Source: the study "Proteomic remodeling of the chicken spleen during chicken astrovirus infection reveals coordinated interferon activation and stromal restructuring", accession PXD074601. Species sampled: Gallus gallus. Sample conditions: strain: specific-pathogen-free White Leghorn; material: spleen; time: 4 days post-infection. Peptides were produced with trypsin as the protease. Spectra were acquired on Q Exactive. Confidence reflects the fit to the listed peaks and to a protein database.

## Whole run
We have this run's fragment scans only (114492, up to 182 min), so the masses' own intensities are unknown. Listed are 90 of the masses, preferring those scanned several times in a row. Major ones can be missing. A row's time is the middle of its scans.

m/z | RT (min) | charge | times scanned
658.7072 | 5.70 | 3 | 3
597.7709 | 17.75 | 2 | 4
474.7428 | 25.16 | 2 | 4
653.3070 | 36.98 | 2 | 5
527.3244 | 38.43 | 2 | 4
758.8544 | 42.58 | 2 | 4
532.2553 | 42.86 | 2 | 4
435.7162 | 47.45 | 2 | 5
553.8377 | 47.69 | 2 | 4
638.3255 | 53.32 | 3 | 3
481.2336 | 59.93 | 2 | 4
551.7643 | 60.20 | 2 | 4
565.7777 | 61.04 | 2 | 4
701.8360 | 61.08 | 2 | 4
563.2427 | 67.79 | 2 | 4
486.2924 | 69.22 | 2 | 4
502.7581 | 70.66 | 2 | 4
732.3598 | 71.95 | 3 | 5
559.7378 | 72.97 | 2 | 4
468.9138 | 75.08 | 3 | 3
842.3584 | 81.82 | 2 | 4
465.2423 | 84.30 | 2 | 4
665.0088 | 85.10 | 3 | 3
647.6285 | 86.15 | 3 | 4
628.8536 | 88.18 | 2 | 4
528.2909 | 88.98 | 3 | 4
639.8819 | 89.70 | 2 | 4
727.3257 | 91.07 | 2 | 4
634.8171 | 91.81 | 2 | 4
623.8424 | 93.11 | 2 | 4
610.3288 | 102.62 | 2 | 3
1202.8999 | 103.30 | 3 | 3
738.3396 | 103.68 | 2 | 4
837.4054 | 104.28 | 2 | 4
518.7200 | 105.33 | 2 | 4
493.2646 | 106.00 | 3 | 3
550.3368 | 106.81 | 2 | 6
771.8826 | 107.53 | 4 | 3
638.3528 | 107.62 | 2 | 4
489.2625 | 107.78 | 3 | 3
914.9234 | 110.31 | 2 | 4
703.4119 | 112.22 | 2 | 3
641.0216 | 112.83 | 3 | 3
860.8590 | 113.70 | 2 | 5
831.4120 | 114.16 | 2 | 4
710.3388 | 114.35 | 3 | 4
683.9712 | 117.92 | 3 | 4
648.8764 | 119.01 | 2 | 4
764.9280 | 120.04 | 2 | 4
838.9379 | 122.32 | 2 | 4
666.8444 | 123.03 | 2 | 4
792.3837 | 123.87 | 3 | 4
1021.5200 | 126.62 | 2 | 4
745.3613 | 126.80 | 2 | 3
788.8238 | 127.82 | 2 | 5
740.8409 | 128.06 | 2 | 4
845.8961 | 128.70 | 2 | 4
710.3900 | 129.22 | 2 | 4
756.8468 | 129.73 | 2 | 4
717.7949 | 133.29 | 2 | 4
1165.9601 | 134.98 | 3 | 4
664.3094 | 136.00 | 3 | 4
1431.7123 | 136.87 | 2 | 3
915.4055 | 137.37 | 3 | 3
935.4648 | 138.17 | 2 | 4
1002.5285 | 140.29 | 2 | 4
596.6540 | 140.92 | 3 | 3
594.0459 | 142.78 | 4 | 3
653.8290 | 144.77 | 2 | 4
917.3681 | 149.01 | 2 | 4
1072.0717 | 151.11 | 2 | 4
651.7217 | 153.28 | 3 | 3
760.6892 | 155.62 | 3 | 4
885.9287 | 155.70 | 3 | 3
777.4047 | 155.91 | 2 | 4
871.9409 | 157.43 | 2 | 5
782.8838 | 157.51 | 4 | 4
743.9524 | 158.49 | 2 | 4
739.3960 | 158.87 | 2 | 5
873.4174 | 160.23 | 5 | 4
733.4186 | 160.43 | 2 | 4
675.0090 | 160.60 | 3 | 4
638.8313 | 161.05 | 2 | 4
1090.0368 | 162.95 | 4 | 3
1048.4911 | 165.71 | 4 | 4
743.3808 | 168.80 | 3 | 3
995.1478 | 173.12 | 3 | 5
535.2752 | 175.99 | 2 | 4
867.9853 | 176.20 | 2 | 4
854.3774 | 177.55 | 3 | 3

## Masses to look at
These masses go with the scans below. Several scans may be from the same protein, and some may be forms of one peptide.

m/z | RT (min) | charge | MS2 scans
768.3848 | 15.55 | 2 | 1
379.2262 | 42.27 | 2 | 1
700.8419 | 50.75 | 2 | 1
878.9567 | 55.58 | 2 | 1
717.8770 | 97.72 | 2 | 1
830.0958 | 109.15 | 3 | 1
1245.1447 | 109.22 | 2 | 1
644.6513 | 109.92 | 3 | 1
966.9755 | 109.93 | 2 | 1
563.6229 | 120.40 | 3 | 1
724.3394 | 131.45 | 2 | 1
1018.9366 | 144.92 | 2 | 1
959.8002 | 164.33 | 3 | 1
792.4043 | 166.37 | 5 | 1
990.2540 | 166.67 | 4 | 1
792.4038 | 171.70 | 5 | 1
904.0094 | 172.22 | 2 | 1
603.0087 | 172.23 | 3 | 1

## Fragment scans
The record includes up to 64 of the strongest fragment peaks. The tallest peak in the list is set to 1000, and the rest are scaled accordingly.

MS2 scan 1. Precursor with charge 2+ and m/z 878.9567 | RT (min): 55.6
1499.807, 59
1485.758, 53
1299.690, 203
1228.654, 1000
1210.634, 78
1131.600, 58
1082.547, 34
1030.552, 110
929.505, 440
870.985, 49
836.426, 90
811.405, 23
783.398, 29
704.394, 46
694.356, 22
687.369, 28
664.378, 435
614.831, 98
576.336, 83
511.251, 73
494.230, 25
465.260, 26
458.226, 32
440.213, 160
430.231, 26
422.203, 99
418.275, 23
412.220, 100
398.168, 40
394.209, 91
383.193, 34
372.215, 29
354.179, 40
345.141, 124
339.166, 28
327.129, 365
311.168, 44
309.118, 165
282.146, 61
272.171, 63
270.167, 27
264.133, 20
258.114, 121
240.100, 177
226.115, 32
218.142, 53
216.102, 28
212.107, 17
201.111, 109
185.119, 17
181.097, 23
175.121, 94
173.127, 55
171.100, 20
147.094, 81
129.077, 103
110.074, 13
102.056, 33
Best hit: EQSLAPTTPQQGTSLAK [very strong, 99%]
Source protein: Rho-related GTP-binding protein RhoG (RHOG2, Q5ZMG8)
Fragment annotation:
102.056 a1
240.100 b2-H2O
327.129 b3-H2O
345.141 b3
354.179 internal PQQ
430.231 a4
440.213 b4-H2O
458.226 b4
465.260 y9++
511.251 b5-H2O
576.336 y6
614.831 y12++
687.369 y7-NH3
704.394 y7
929.505 y9
1030.552 y10
1131.600 y11
1210.634 y12-H2O
1228.654 y12
1299.690 y13
1499.807 y15

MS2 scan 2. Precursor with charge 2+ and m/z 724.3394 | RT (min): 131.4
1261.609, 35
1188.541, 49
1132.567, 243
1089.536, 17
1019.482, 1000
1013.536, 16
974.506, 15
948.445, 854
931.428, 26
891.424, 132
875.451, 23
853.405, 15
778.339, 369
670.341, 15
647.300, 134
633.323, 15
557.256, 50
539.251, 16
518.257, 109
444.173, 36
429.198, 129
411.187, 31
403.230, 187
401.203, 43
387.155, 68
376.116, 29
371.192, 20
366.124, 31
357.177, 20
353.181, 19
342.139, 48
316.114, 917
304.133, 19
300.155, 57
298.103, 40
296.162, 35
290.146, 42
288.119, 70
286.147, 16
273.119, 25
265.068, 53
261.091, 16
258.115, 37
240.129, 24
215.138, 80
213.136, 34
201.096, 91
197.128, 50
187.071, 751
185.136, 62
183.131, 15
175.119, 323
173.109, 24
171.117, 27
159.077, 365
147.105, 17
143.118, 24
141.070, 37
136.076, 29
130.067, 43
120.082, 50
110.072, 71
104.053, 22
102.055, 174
Best hit: DAEIAGLMEDLDR [very strong, 99%]
Source protein: Protein S100-A6 (S100A6, Q98953)
Fragment annotation:
102.055 Imm-E
104.053 Imm-M
159.077 a2
175.119 y1
187.071 b2
261.091 internal ME
273.119 y2-NH3
288.119 a3
290.146 y2
298.103 b3-H2O
316.114 b3
371.192 internal EIAG
376.116 internal MED
401.203 a4
403.230 y3
411.187 b4-H2O
429.198 b4
518.257 y4
539.251 b6-H2O
557.256 b6
647.300 y5
670.341 b7
778.339 y6
891.424 y7
948.445 y8
1019.482 y9
1132.567 y10
1261.609 y11

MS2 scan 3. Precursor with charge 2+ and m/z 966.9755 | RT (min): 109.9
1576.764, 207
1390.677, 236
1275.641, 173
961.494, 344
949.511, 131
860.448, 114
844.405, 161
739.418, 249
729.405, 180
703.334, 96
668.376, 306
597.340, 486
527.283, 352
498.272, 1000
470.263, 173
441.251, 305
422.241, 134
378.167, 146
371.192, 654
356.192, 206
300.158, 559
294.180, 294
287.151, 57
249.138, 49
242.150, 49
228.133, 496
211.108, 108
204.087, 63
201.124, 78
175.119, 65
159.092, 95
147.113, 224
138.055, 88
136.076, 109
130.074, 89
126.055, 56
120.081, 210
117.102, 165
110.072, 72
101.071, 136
Best hit: VQQWDSNITMGHLFQK at M+1 [very strong, 98%]
Source protein: Active breakpoint cluster region-related protein (ABR, A0A8V1AEW3)
Fragment annotation:
101.071 Imm-Q
110.072 Imm-H
120.081 Imm-F
147.113 y1
159.092 Imm-W
211.108 b2-NH3
228.133 b2
356.192 b3
422.241 y3
729.405 y6
844.405 y14-NH3++
860.448 y7
961.494 y8
1275.641 y11
1390.677 y12
1576.764 y13

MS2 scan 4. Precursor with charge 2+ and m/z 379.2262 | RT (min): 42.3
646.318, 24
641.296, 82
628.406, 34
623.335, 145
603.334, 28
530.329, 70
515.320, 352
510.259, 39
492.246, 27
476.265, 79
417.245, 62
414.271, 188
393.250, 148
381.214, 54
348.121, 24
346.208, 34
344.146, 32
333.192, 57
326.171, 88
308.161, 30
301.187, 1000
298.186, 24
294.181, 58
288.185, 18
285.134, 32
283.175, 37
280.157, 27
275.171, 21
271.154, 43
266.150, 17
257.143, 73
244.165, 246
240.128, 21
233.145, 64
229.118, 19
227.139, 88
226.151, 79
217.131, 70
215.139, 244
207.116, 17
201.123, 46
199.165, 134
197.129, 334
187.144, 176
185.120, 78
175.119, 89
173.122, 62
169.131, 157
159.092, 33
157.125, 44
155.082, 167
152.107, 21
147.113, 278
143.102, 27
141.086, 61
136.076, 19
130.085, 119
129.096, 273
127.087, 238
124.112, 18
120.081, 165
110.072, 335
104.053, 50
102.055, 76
Best hit: ELTIGPK [strong, 95%]
Source protein: Protein S100-A6 (S100A6, Q98953)
Fragment annotation:
102.055 a1
130.085 y1-NH3
147.113 y1
215.139 a2
227.139 y2-NH3
244.165 y2
283.175 y3-H2O
301.187 y3
326.171 b3-H2O
414.271 y4
515.320 y5
628.406 y6

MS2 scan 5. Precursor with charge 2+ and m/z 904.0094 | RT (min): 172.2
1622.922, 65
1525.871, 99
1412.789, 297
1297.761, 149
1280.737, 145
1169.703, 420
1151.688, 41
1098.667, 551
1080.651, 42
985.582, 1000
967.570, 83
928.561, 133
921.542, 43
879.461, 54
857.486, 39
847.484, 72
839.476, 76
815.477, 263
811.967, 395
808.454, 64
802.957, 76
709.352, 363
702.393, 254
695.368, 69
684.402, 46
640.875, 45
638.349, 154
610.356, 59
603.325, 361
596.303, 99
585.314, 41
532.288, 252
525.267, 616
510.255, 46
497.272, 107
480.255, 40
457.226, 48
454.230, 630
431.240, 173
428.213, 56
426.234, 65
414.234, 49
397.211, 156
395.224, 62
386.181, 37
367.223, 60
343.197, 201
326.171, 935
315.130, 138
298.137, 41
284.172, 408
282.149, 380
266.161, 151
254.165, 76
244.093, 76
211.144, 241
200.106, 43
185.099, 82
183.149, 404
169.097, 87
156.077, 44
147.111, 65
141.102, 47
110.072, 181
Best hit: (ac)-AAPLDQAIGLLVATFHK [very strong, 99%]
Source protein: Protein S100-A6 (S100A6, Q98953)
Fragment annotation:
110.072 Imm-H
141.102 internal AP-CO
147.111 y1
169.097 internal AP
183.149 internal PL-CO
211.144 internal PL
244.093 internal DQ
266.161 y2-H2O
284.172 y2
315.130 internal DQA
326.171 internal PLD
386.181 internal TFH
428.213 internal LDQA
431.240 y3
454.230 internal PLDQ
510.255 b5
525.267 internal PLDQA
532.288 y4
585.314 y5-H2O
603.325 y5
638.349 internal PLDQAI
640.875 y12-NH3++
702.393 y6
709.352 b7
802.957 y15-H2O++
811.967 y15++
815.477 y7
847.484 y16++
879.461 b9
928.561 y8
967.570 y9-H2O
985.582 y9
1080.651 y10-H2O
1098.667 y10
1151.688 y11-H2O
1169.703 y11
1280.737 y12-NH3
1297.761 y12
1412.789 y13
1525.871 y14
1622.922 y15

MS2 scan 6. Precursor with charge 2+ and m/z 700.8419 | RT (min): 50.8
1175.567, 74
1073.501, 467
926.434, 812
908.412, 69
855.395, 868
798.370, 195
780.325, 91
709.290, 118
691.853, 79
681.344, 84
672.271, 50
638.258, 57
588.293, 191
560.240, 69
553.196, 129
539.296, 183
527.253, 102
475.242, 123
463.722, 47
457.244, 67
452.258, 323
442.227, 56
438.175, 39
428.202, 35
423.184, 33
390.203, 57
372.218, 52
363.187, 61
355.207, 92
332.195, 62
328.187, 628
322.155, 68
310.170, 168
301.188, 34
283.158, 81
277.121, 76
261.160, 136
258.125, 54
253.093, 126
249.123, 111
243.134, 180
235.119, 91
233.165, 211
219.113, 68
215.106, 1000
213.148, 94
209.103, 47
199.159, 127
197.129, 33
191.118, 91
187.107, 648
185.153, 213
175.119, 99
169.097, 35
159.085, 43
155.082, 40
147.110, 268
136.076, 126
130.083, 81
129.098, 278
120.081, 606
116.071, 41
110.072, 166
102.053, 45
Best hit: DVLFAGGSDSPHAK [very strong, 99%]
Source protein: Epoxide hydrolase 2 (EPHX2, A0A8V0Y5T6)
Fragment annotation:
110.072 Imm-H
120.081 Imm-F
147.110 y1
187.107 a2
191.118 internal FA-CO
209.103 internal HA
215.106 b2
219.113 internal FA
233.165 internal LF-CO
235.119 internal PH
261.160 internal LF
310.170 b3-H2O
328.187 b3
332.195 internal LFA
355.207 y3
428.202 y9++
452.258 y4
457.244 b4-H2O
463.722 y10++
539.296 y5
798.370 y8
855.395 y9
908.412 y10-H2O
926.434 y10
1073.501 y11

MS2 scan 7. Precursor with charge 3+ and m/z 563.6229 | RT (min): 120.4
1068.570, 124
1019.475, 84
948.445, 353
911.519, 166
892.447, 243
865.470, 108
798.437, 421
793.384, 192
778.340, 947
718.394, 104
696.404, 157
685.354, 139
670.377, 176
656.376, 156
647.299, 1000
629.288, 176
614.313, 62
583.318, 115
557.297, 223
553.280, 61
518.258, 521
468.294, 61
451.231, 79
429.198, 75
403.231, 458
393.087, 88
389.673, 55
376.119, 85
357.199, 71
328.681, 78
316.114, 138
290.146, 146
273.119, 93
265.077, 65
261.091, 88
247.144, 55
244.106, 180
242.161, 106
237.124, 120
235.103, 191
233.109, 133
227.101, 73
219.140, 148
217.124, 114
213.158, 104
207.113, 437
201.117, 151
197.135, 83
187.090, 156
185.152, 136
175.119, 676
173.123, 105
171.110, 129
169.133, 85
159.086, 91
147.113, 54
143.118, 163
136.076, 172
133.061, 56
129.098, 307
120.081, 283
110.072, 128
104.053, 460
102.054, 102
Compared with scan 2, this peptide measures about 241.18 Da heavier. The peaks in common include that scan's y1, y2, y3, y4, y5, y6, y8 and y9. Moved by the same mass: scan 2's b3 to 557.297 (b5 here), b4 to 670.377 (b6 here), b6 to 798.437 (b8 here), b7 to 911.519 (b9 here).
Best hit: LKDAEIAGLMEDLDR [very strong, 99%]
Source protein: Protein S100-A6 (S100A6, Q98953)
Fragment annotation:
102.054 Imm-E
104.053 Imm-M
175.119 y1
261.091 internal ME
273.119 y2-NH3
290.146 y2
316.114 internal DAE
376.119 internal MED
389.673 y6++
403.231 y3
429.198 internal DAEI
518.258 y4
557.297 b5
629.288 y5-H2O
647.299 y5
670.377 b6
778.340 y6
798.437 b8
911.519 b9
948.445 y8
1019.475 y9
Probable second peptide in the scan: IC(mmts)DQISDAVLDAHLK [z=3] - y1 147.113, y4 468.294, y5 583.318, y6 696.404, y10 1068.570

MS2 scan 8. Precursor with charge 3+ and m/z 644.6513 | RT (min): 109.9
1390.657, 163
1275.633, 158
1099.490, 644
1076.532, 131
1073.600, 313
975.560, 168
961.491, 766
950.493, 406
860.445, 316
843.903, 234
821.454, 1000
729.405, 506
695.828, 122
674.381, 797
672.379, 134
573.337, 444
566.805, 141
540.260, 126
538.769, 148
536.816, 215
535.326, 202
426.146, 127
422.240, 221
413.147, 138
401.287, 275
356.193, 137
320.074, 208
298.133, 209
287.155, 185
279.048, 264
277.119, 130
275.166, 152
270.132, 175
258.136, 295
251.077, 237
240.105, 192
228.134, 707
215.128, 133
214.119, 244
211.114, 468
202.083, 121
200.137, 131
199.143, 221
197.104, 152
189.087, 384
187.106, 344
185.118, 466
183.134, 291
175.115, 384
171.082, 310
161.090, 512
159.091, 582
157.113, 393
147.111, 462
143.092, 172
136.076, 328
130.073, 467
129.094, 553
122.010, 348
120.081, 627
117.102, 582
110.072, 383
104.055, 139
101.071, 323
Best hit: VQQWDSNITMGHLFQK [very strong, 99%]
Source protein: Active breakpoint cluster region-related protein (ABR, A0A8V1AEW3)
Fragment annotation:
101.071 Imm-Q
104.055 Imm-M
110.072 Imm-H
120.081 Imm-F
147.111 y1
159.091 Imm-W
200.137 a2
228.134 b2
275.166 y2
356.193 b3
422.240 y3
535.326 y4
672.379 y5
729.405 y6
843.903 y14-H2O++
860.445 y7
961.491 y8
1275.633 y11
1390.657 y12

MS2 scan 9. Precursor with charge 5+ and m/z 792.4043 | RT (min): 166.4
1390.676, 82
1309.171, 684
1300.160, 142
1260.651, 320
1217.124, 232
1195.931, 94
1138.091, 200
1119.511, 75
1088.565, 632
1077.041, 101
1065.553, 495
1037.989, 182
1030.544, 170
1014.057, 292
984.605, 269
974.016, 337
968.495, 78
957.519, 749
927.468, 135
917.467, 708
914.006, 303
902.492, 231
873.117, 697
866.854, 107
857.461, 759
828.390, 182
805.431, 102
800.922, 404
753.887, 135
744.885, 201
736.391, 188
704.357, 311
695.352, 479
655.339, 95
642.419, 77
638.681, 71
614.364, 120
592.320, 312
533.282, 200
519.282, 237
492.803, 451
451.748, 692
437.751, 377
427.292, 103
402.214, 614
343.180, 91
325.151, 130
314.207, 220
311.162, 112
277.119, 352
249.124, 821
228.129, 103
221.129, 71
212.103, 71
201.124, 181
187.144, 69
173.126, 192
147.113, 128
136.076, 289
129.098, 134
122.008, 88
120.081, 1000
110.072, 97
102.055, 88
Best hit: FEPPLFHPNVYPSGTVC(mmts)LSILEEDKDWRPAITIK [very strong, 99%]
Source protein: SUMO-conjugating enzyme UBC9 (UBE2I, P63283)
Fragment annotation:
102.055 Imm-E
110.072 Imm-H
120.081 Imm-F
136.076 Imm-Y
147.113 y1
173.126 internal TV-CO
201.124 internal TV
212.103 internal PN
249.124 a2
277.119 b2
314.207 internal LSI
427.292 internal LSIL
492.803 y8++
592.320 internal PPLFH
614.364 y10++
638.681 y16+++
642.419 y6
736.391 y12++
800.922 y13++
857.461 y14++
873.117 y23+++
914.006 y15++
927.468 y24+++
957.519 y16++
984.605 y8
1014.057 y17++
1088.565 y18++
1138.091 y19++
1217.124 y21++
1260.651 y22++
1300.160 y23-H2O++
1309.171 y23++

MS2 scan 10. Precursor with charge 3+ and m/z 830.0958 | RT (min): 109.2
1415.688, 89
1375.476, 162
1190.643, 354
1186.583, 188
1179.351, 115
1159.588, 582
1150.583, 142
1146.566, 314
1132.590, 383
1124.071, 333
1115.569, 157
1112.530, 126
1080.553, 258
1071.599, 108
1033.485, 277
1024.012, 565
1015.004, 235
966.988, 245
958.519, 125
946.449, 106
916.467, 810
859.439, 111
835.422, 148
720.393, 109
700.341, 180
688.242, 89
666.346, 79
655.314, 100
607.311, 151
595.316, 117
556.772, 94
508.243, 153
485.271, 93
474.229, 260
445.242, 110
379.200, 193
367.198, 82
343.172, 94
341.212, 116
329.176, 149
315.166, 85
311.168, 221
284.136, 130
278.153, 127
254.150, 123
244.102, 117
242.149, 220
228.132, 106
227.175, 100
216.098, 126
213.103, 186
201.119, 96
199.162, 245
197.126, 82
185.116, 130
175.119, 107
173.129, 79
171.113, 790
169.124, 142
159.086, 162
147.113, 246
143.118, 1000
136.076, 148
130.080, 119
Best hit: AVASLNTPYRPADPTVDIVETMK [very strong, 99%]
Source protein: Epoxide hydrolase 2 (EPHX2, A0A8V0Y5T6)
Fragment annotation:
136.076 Imm-Y
143.118 a2
147.113 y1
171.113 b2
216.098 internal NT
242.149 b3
278.153 y2
311.168 b4-H2O
315.166 internal SLN
379.200 y3
508.243 y4
607.311 y5
700.341 internal PYRPAD
720.393 y6
835.422 y7
916.467 y16++
966.988 y17++
1015.004 y18-H2O++
1024.012 y18++
1080.553 y19++
1115.569 y10-NH3
1124.071 y20++
1132.590 y10
1150.583 y21-H2O++
1159.588 y21++
Probable second peptide in the scan: AVGDGILSSTYIDGYK [z=2] - b3 228.132, y3 367.198, y8 946.449, y9 1033.485, y10 1146.566

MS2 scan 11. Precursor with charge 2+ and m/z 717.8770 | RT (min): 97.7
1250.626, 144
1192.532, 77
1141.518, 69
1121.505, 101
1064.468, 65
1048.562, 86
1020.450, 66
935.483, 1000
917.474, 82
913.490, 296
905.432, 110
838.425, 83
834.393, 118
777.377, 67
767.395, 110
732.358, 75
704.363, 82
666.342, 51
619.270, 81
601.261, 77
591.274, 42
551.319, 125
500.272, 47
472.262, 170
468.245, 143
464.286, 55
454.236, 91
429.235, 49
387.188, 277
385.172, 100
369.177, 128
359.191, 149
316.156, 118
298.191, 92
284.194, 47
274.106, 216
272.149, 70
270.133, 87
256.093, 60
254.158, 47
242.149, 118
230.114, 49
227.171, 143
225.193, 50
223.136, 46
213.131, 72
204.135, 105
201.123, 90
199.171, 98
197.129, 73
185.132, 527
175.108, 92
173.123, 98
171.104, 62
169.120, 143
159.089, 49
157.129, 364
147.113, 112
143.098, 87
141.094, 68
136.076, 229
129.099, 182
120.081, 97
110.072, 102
Best hit: LASDLPATDSFLGK [very strong, 99%]
Source protein: Cytochrome c oxidase subunit 7A2 like (COX7A2L, A0A8V0ZD46)
Fragment annotation:
120.081 Imm-F
147.113 y1
204.135 y2
256.093 internal ASD-H2O
274.106 internal ASD
359.191 a4
369.177 b4-H2O
385.172 internal PATD
387.188 b4
464.286 y4
468.245 y9++
500.272 b5
551.319 y5
619.270 internal PATDSF
666.342 y6
767.395 y7
838.425 y8
917.474 y9-H2O
935.483 y9
1048.562 y10
1250.626 y12

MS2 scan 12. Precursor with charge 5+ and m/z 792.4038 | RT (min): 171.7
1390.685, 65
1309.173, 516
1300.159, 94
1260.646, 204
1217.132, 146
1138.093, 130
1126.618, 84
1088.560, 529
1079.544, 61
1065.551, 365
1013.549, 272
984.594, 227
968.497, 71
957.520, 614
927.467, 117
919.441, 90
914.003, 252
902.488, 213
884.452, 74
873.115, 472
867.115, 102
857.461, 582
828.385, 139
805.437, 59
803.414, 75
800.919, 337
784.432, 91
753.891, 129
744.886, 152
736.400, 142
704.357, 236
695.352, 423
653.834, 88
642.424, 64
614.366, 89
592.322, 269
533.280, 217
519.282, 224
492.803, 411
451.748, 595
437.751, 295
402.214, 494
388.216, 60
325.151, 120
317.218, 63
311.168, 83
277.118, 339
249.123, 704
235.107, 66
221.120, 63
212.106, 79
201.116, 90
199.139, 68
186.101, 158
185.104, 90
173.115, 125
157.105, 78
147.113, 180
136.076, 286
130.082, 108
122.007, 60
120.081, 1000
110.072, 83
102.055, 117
The same precursor as scan 9, but 5 min later. Recurring here: scan 9's y16++, y18++, y19++, y21++, y22++, y23++, y23+++ and y24+++.
Best hit: FEPPLFHPNVYPSGTVC(mmts)LSILEEDKDWRPAITIK [very strong, 99%]
Source protein: SUMO-conjugating enzyme UBC9 (UBE2I, P63283)
Fragment annotation:
102.055 Imm-E
110.072 Imm-H
120.081 Imm-F
136.076 Imm-Y
147.113 y1
249.123 a2
277.118 b2
492.803 y8++
592.322 internal PPLFH
614.366 y10++
642.424 y6
736.400 y12++
800.919 y13++
857.461 y14++
873.115 y23+++
914.003 y15++
927.467 y24+++
957.520 y16++
984.594 y8
1088.560 y18++
1138.093 y19++
1217.132 y21++
1260.646 y22++
1300.159 y23-H2O++
1309.173 y23++

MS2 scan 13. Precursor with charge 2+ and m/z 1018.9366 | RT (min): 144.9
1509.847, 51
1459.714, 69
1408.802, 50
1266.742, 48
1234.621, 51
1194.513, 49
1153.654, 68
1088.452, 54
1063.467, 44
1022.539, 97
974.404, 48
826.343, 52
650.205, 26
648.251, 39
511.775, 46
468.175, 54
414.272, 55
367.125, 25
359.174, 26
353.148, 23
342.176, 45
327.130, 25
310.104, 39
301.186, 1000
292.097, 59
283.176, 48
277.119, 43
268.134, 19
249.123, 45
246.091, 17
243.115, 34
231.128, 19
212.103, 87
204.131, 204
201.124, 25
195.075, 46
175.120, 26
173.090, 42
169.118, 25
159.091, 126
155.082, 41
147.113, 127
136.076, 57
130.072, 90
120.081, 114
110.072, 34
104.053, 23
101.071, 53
Best hit: NPDGTMNLMNWEC(mmts)AIPGK [very strong, 99%]
Source protein: SUMO-conjugating enzyme UBC9 (UBE2I, P63283)
Fragment annotation:
104.053 Imm-M
147.113 y1
155.082 internal PG
159.091 Imm-W
195.075 b2-NH3
204.131 y2
212.103 b2
246.091 internal MN
283.176 y3-H2O
301.186 y3
310.104 b3-NH3
327.130 b3
359.174 internal MNL
367.125 b4-NH3
414.272 y4
468.175 b5-NH3
826.343 b8-NH3
974.404 b9
1063.467 y9
1088.452 b10
1194.513 y10

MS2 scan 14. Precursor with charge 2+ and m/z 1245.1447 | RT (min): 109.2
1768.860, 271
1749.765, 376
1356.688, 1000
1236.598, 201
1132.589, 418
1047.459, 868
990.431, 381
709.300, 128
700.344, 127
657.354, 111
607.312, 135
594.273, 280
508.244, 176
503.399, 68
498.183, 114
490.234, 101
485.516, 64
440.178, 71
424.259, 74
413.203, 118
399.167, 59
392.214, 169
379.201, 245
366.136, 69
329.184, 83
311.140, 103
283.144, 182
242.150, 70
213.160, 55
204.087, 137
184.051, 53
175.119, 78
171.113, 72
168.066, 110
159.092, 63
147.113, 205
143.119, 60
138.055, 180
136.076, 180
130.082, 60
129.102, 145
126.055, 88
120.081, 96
Best hit: AVASLNTPYRPADPTVDIVETMK at M+1 [strong, 90%]
Source protein: Epoxide hydrolase 2 (EPHX2, A0A8V0Y5T6)
Fragment annotation:
129.102 y1-H2O
136.076 Imm-Y
143.119 a2
147.113 y1
171.113 b2
213.160 internal IV
242.150 b3
329.184 b4
379.201 y3
413.203 internal DPTV
424.259 b5-H2O
490.234 y4-H2O
508.244 y4
607.312 y5
657.354 b7
700.344 internal PYRPAD
1132.589 y10
1356.688 b13

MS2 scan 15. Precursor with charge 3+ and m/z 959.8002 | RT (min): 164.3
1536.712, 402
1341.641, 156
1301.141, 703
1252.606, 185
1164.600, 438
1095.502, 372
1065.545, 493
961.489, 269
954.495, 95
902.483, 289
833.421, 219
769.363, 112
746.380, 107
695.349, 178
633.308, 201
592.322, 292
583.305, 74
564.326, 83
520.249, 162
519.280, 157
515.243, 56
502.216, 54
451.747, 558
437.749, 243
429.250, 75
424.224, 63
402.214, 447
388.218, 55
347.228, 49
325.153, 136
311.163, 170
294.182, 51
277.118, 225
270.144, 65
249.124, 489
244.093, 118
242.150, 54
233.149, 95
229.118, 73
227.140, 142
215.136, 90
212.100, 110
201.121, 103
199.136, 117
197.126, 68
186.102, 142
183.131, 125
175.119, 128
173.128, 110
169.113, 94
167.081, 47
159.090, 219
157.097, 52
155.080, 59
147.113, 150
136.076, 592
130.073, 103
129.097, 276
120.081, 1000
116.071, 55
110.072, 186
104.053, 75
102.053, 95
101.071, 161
Best hit: FEPPLFHPNVYPSGTVC(mmts)LSILEEDK [strong, 90%]
Source protein: SUMO-conjugating enzyme UBC9 (UBE2I, P63283)
Fragment annotation:
102.053 Imm-E
110.072 Imm-H
120.081 Imm-F
136.076 Imm-Y
147.113 y1
173.128 internal TV-CO
201.121 internal TV
212.100 internal PN
249.124 a2
277.118 b2
502.216 y4-H2O
592.322 internal PPLFH
633.308 y5
746.380 y6
833.421 y7
1095.502 y9
1252.606 y22++
1301.141 y23++
1341.641 b11
1536.712 y14

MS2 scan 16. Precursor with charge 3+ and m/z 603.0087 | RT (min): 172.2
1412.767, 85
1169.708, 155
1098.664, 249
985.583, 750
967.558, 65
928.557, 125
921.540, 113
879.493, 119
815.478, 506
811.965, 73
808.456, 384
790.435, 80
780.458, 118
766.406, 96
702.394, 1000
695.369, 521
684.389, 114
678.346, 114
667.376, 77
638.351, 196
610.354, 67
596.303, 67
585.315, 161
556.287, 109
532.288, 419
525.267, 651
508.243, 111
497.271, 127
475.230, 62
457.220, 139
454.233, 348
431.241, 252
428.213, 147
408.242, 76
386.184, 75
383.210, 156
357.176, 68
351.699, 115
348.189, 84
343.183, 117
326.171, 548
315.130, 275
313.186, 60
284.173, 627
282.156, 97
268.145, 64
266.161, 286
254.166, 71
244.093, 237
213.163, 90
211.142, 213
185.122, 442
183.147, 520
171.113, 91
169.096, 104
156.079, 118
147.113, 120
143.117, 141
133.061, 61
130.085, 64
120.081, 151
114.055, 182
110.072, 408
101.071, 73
The same neutral mass as scan 5, at another charge and at about the same time. The peaks in common include scan 5's y4, y6, y7, y8, y9, y10, y11 and y15++.
Best hit: (ac)-AAPLDQAIGLLVATFHK [very strong, 99%]
Source protein: Protein S100-A6 (S100A6, Q98953)
Fragment annotation:
101.071 Imm-Q
110.072 Imm-H
114.055 b1
120.081 Imm-F
130.085 y1-NH3
143.117 internal IG-CO
147.113 y1
169.096 internal AP
171.113 internal IG
183.147 internal PL-CO
211.142 internal PL
244.093 internal DQ
266.161 y2-H2O
284.173 y2
313.186 internal QAI
315.130 internal DQA
326.171 internal PLD
343.183 y6-NH3++
351.699 y6++
357.176 internal LDQ
386.184 internal TFH
408.242 y7++
428.213 internal LDQA
431.241 y3
457.220 internal ATFH
525.267 internal PLDQA
532.288 y4
585.315 y5-H2O
638.351 internal PLDQAI
684.389 y6-H2O
702.394 y6
811.965 y15++
815.478 y7
928.557 y8
985.583 y9
1098.664 y10
1169.708 y11

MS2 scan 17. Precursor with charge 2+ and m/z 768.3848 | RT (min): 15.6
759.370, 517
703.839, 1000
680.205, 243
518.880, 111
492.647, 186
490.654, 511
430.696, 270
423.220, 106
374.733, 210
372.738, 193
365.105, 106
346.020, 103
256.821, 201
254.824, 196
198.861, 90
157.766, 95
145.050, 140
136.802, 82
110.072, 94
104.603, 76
Best hit: RGTYPSPTSPVAM(ox)R [very weak, 30%]; alternatively other [moderate, 70%]
Source protein: Myosin IXA (MYO9A, A0A8V0ZH49), if the peptide is right
Fragment annotation:
759.370 b7

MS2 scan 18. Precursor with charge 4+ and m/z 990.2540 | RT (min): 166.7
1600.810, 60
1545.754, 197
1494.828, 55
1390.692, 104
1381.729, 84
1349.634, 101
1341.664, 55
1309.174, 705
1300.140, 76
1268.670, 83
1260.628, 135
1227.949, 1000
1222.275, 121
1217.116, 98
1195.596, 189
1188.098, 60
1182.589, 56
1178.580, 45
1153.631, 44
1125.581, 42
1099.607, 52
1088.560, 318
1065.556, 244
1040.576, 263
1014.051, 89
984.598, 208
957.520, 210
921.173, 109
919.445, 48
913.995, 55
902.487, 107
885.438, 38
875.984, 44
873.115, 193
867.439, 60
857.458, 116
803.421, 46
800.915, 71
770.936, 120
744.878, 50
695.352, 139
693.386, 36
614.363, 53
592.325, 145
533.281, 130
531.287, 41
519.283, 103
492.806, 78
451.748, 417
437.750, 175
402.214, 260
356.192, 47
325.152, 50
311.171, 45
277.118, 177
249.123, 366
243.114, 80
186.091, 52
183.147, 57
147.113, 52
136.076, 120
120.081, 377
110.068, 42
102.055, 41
Same neutral mass as scan 9, in a different charge state and at about the same time. Recurring here: scan 9's y15++, y16++, y17++, y18++, y21++, y22++, y23++ and y23+++.
Best hit: FEPPLFHPNVYPSGTVC(mmts)LSILEEDKDWRPAITIK [very strong, 99%]
Source protein: SUMO-conjugating enzyme UBC9 (UBE2I, P63283)
Fragment annotation:
102.055 Imm-E
110.068 Imm-H
120.081 Imm-F
136.076 Imm-Y
147.113 y1
249.123 a2
277.118 b2
311.171 internal PNV
492.806 y8++
592.325 internal PPLFH
614.363 y10++
800.915 y13++
857.458 y14++
873.115 y23+++
913.995 y15++
957.520 y16++
984.598 y8
1014.051 y17++
1088.560 y18++
1099.607 y9
1125.581 y29+++
1178.580 b10
1195.596 y31+++
1217.116 y21++
1227.949 y32+++
1260.628 y22++
1300.140 b23-NH3++
1309.174 y23++
1341.664 b11
1390.692 y24++
1600.810 y13

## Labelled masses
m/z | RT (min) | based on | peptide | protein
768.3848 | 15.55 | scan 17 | RGTYPSPTSPVAM(ox)R (only a guess) | MYO9A, if the peptide is right
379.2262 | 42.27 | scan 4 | ELTIGPK | S100A6
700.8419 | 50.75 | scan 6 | DVLFAGGSDSPHAK | EPHX2
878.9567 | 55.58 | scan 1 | EQSLAPTTPQQGTSLAK | RHOG2
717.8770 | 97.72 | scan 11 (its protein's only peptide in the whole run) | LASDLPATDSFLGK | COX7A2L (rests on one peptide)
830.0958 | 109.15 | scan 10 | AVASLNTPYRPADPTVDIVETMK | EPHX2
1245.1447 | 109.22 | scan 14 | AVASLNTPYRPADPTVDIVETMK at M+1 | EPHX2
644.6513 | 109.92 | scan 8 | VQQWDSNITMGHLFQK | ABR
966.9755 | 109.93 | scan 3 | VQQWDSNITMGHLFQK at M+1 | ABR
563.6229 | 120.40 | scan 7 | LKDAEIAGLMEDLDR | S100A6
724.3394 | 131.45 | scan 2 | DAEIAGLMEDLDR | S100A6
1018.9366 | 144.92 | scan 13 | NPDGTMNLMNWEC(mmts)AIPGK | UBE2I
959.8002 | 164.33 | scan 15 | FEPPLFHPNVYPSGTVC(mmts)LSILEEDK | UBE2I
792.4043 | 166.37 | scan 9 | FEPPLFHPNVYPSGTVC(mmts)LSILEEDKDWRPAITIK | UBE2I
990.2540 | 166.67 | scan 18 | FEPPLFHPNVYPSGTVC(mmts)LSILEEDKDWRPAITIK | UBE2I
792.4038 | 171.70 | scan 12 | FEPPLFHPNVYPSGTVC(mmts)LSILEEDKDWRPAITIK | UBE2I
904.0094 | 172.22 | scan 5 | (ac)-AAPLDQAIGLLVATFHK | S100A6
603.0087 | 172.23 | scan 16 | (ac)-AAPLDQAIGLLVATFHK | S100A6

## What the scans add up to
- Scans 2, 4, 5, 7 and 16: 4 peptides of Protein S100-A6 (S100A6, Q98953). These scans cover residues 2-18 and 41-62 of its 92 residues.
- Scans 6, 10 and 14: 2 peptides of Epoxide hydrolase 2 (EPHX2, A0A8V0Y5T6). These scans cover residues 109-122 and 424-446 of its 632 residues.
- Scans 9, 12, 13, 15 and 18: 3 peptides of SUMO-conjugating enzyme UBC9 (UBE2I, P63283). These scans cover residues 31-48 and 77-110 of its 158 residues.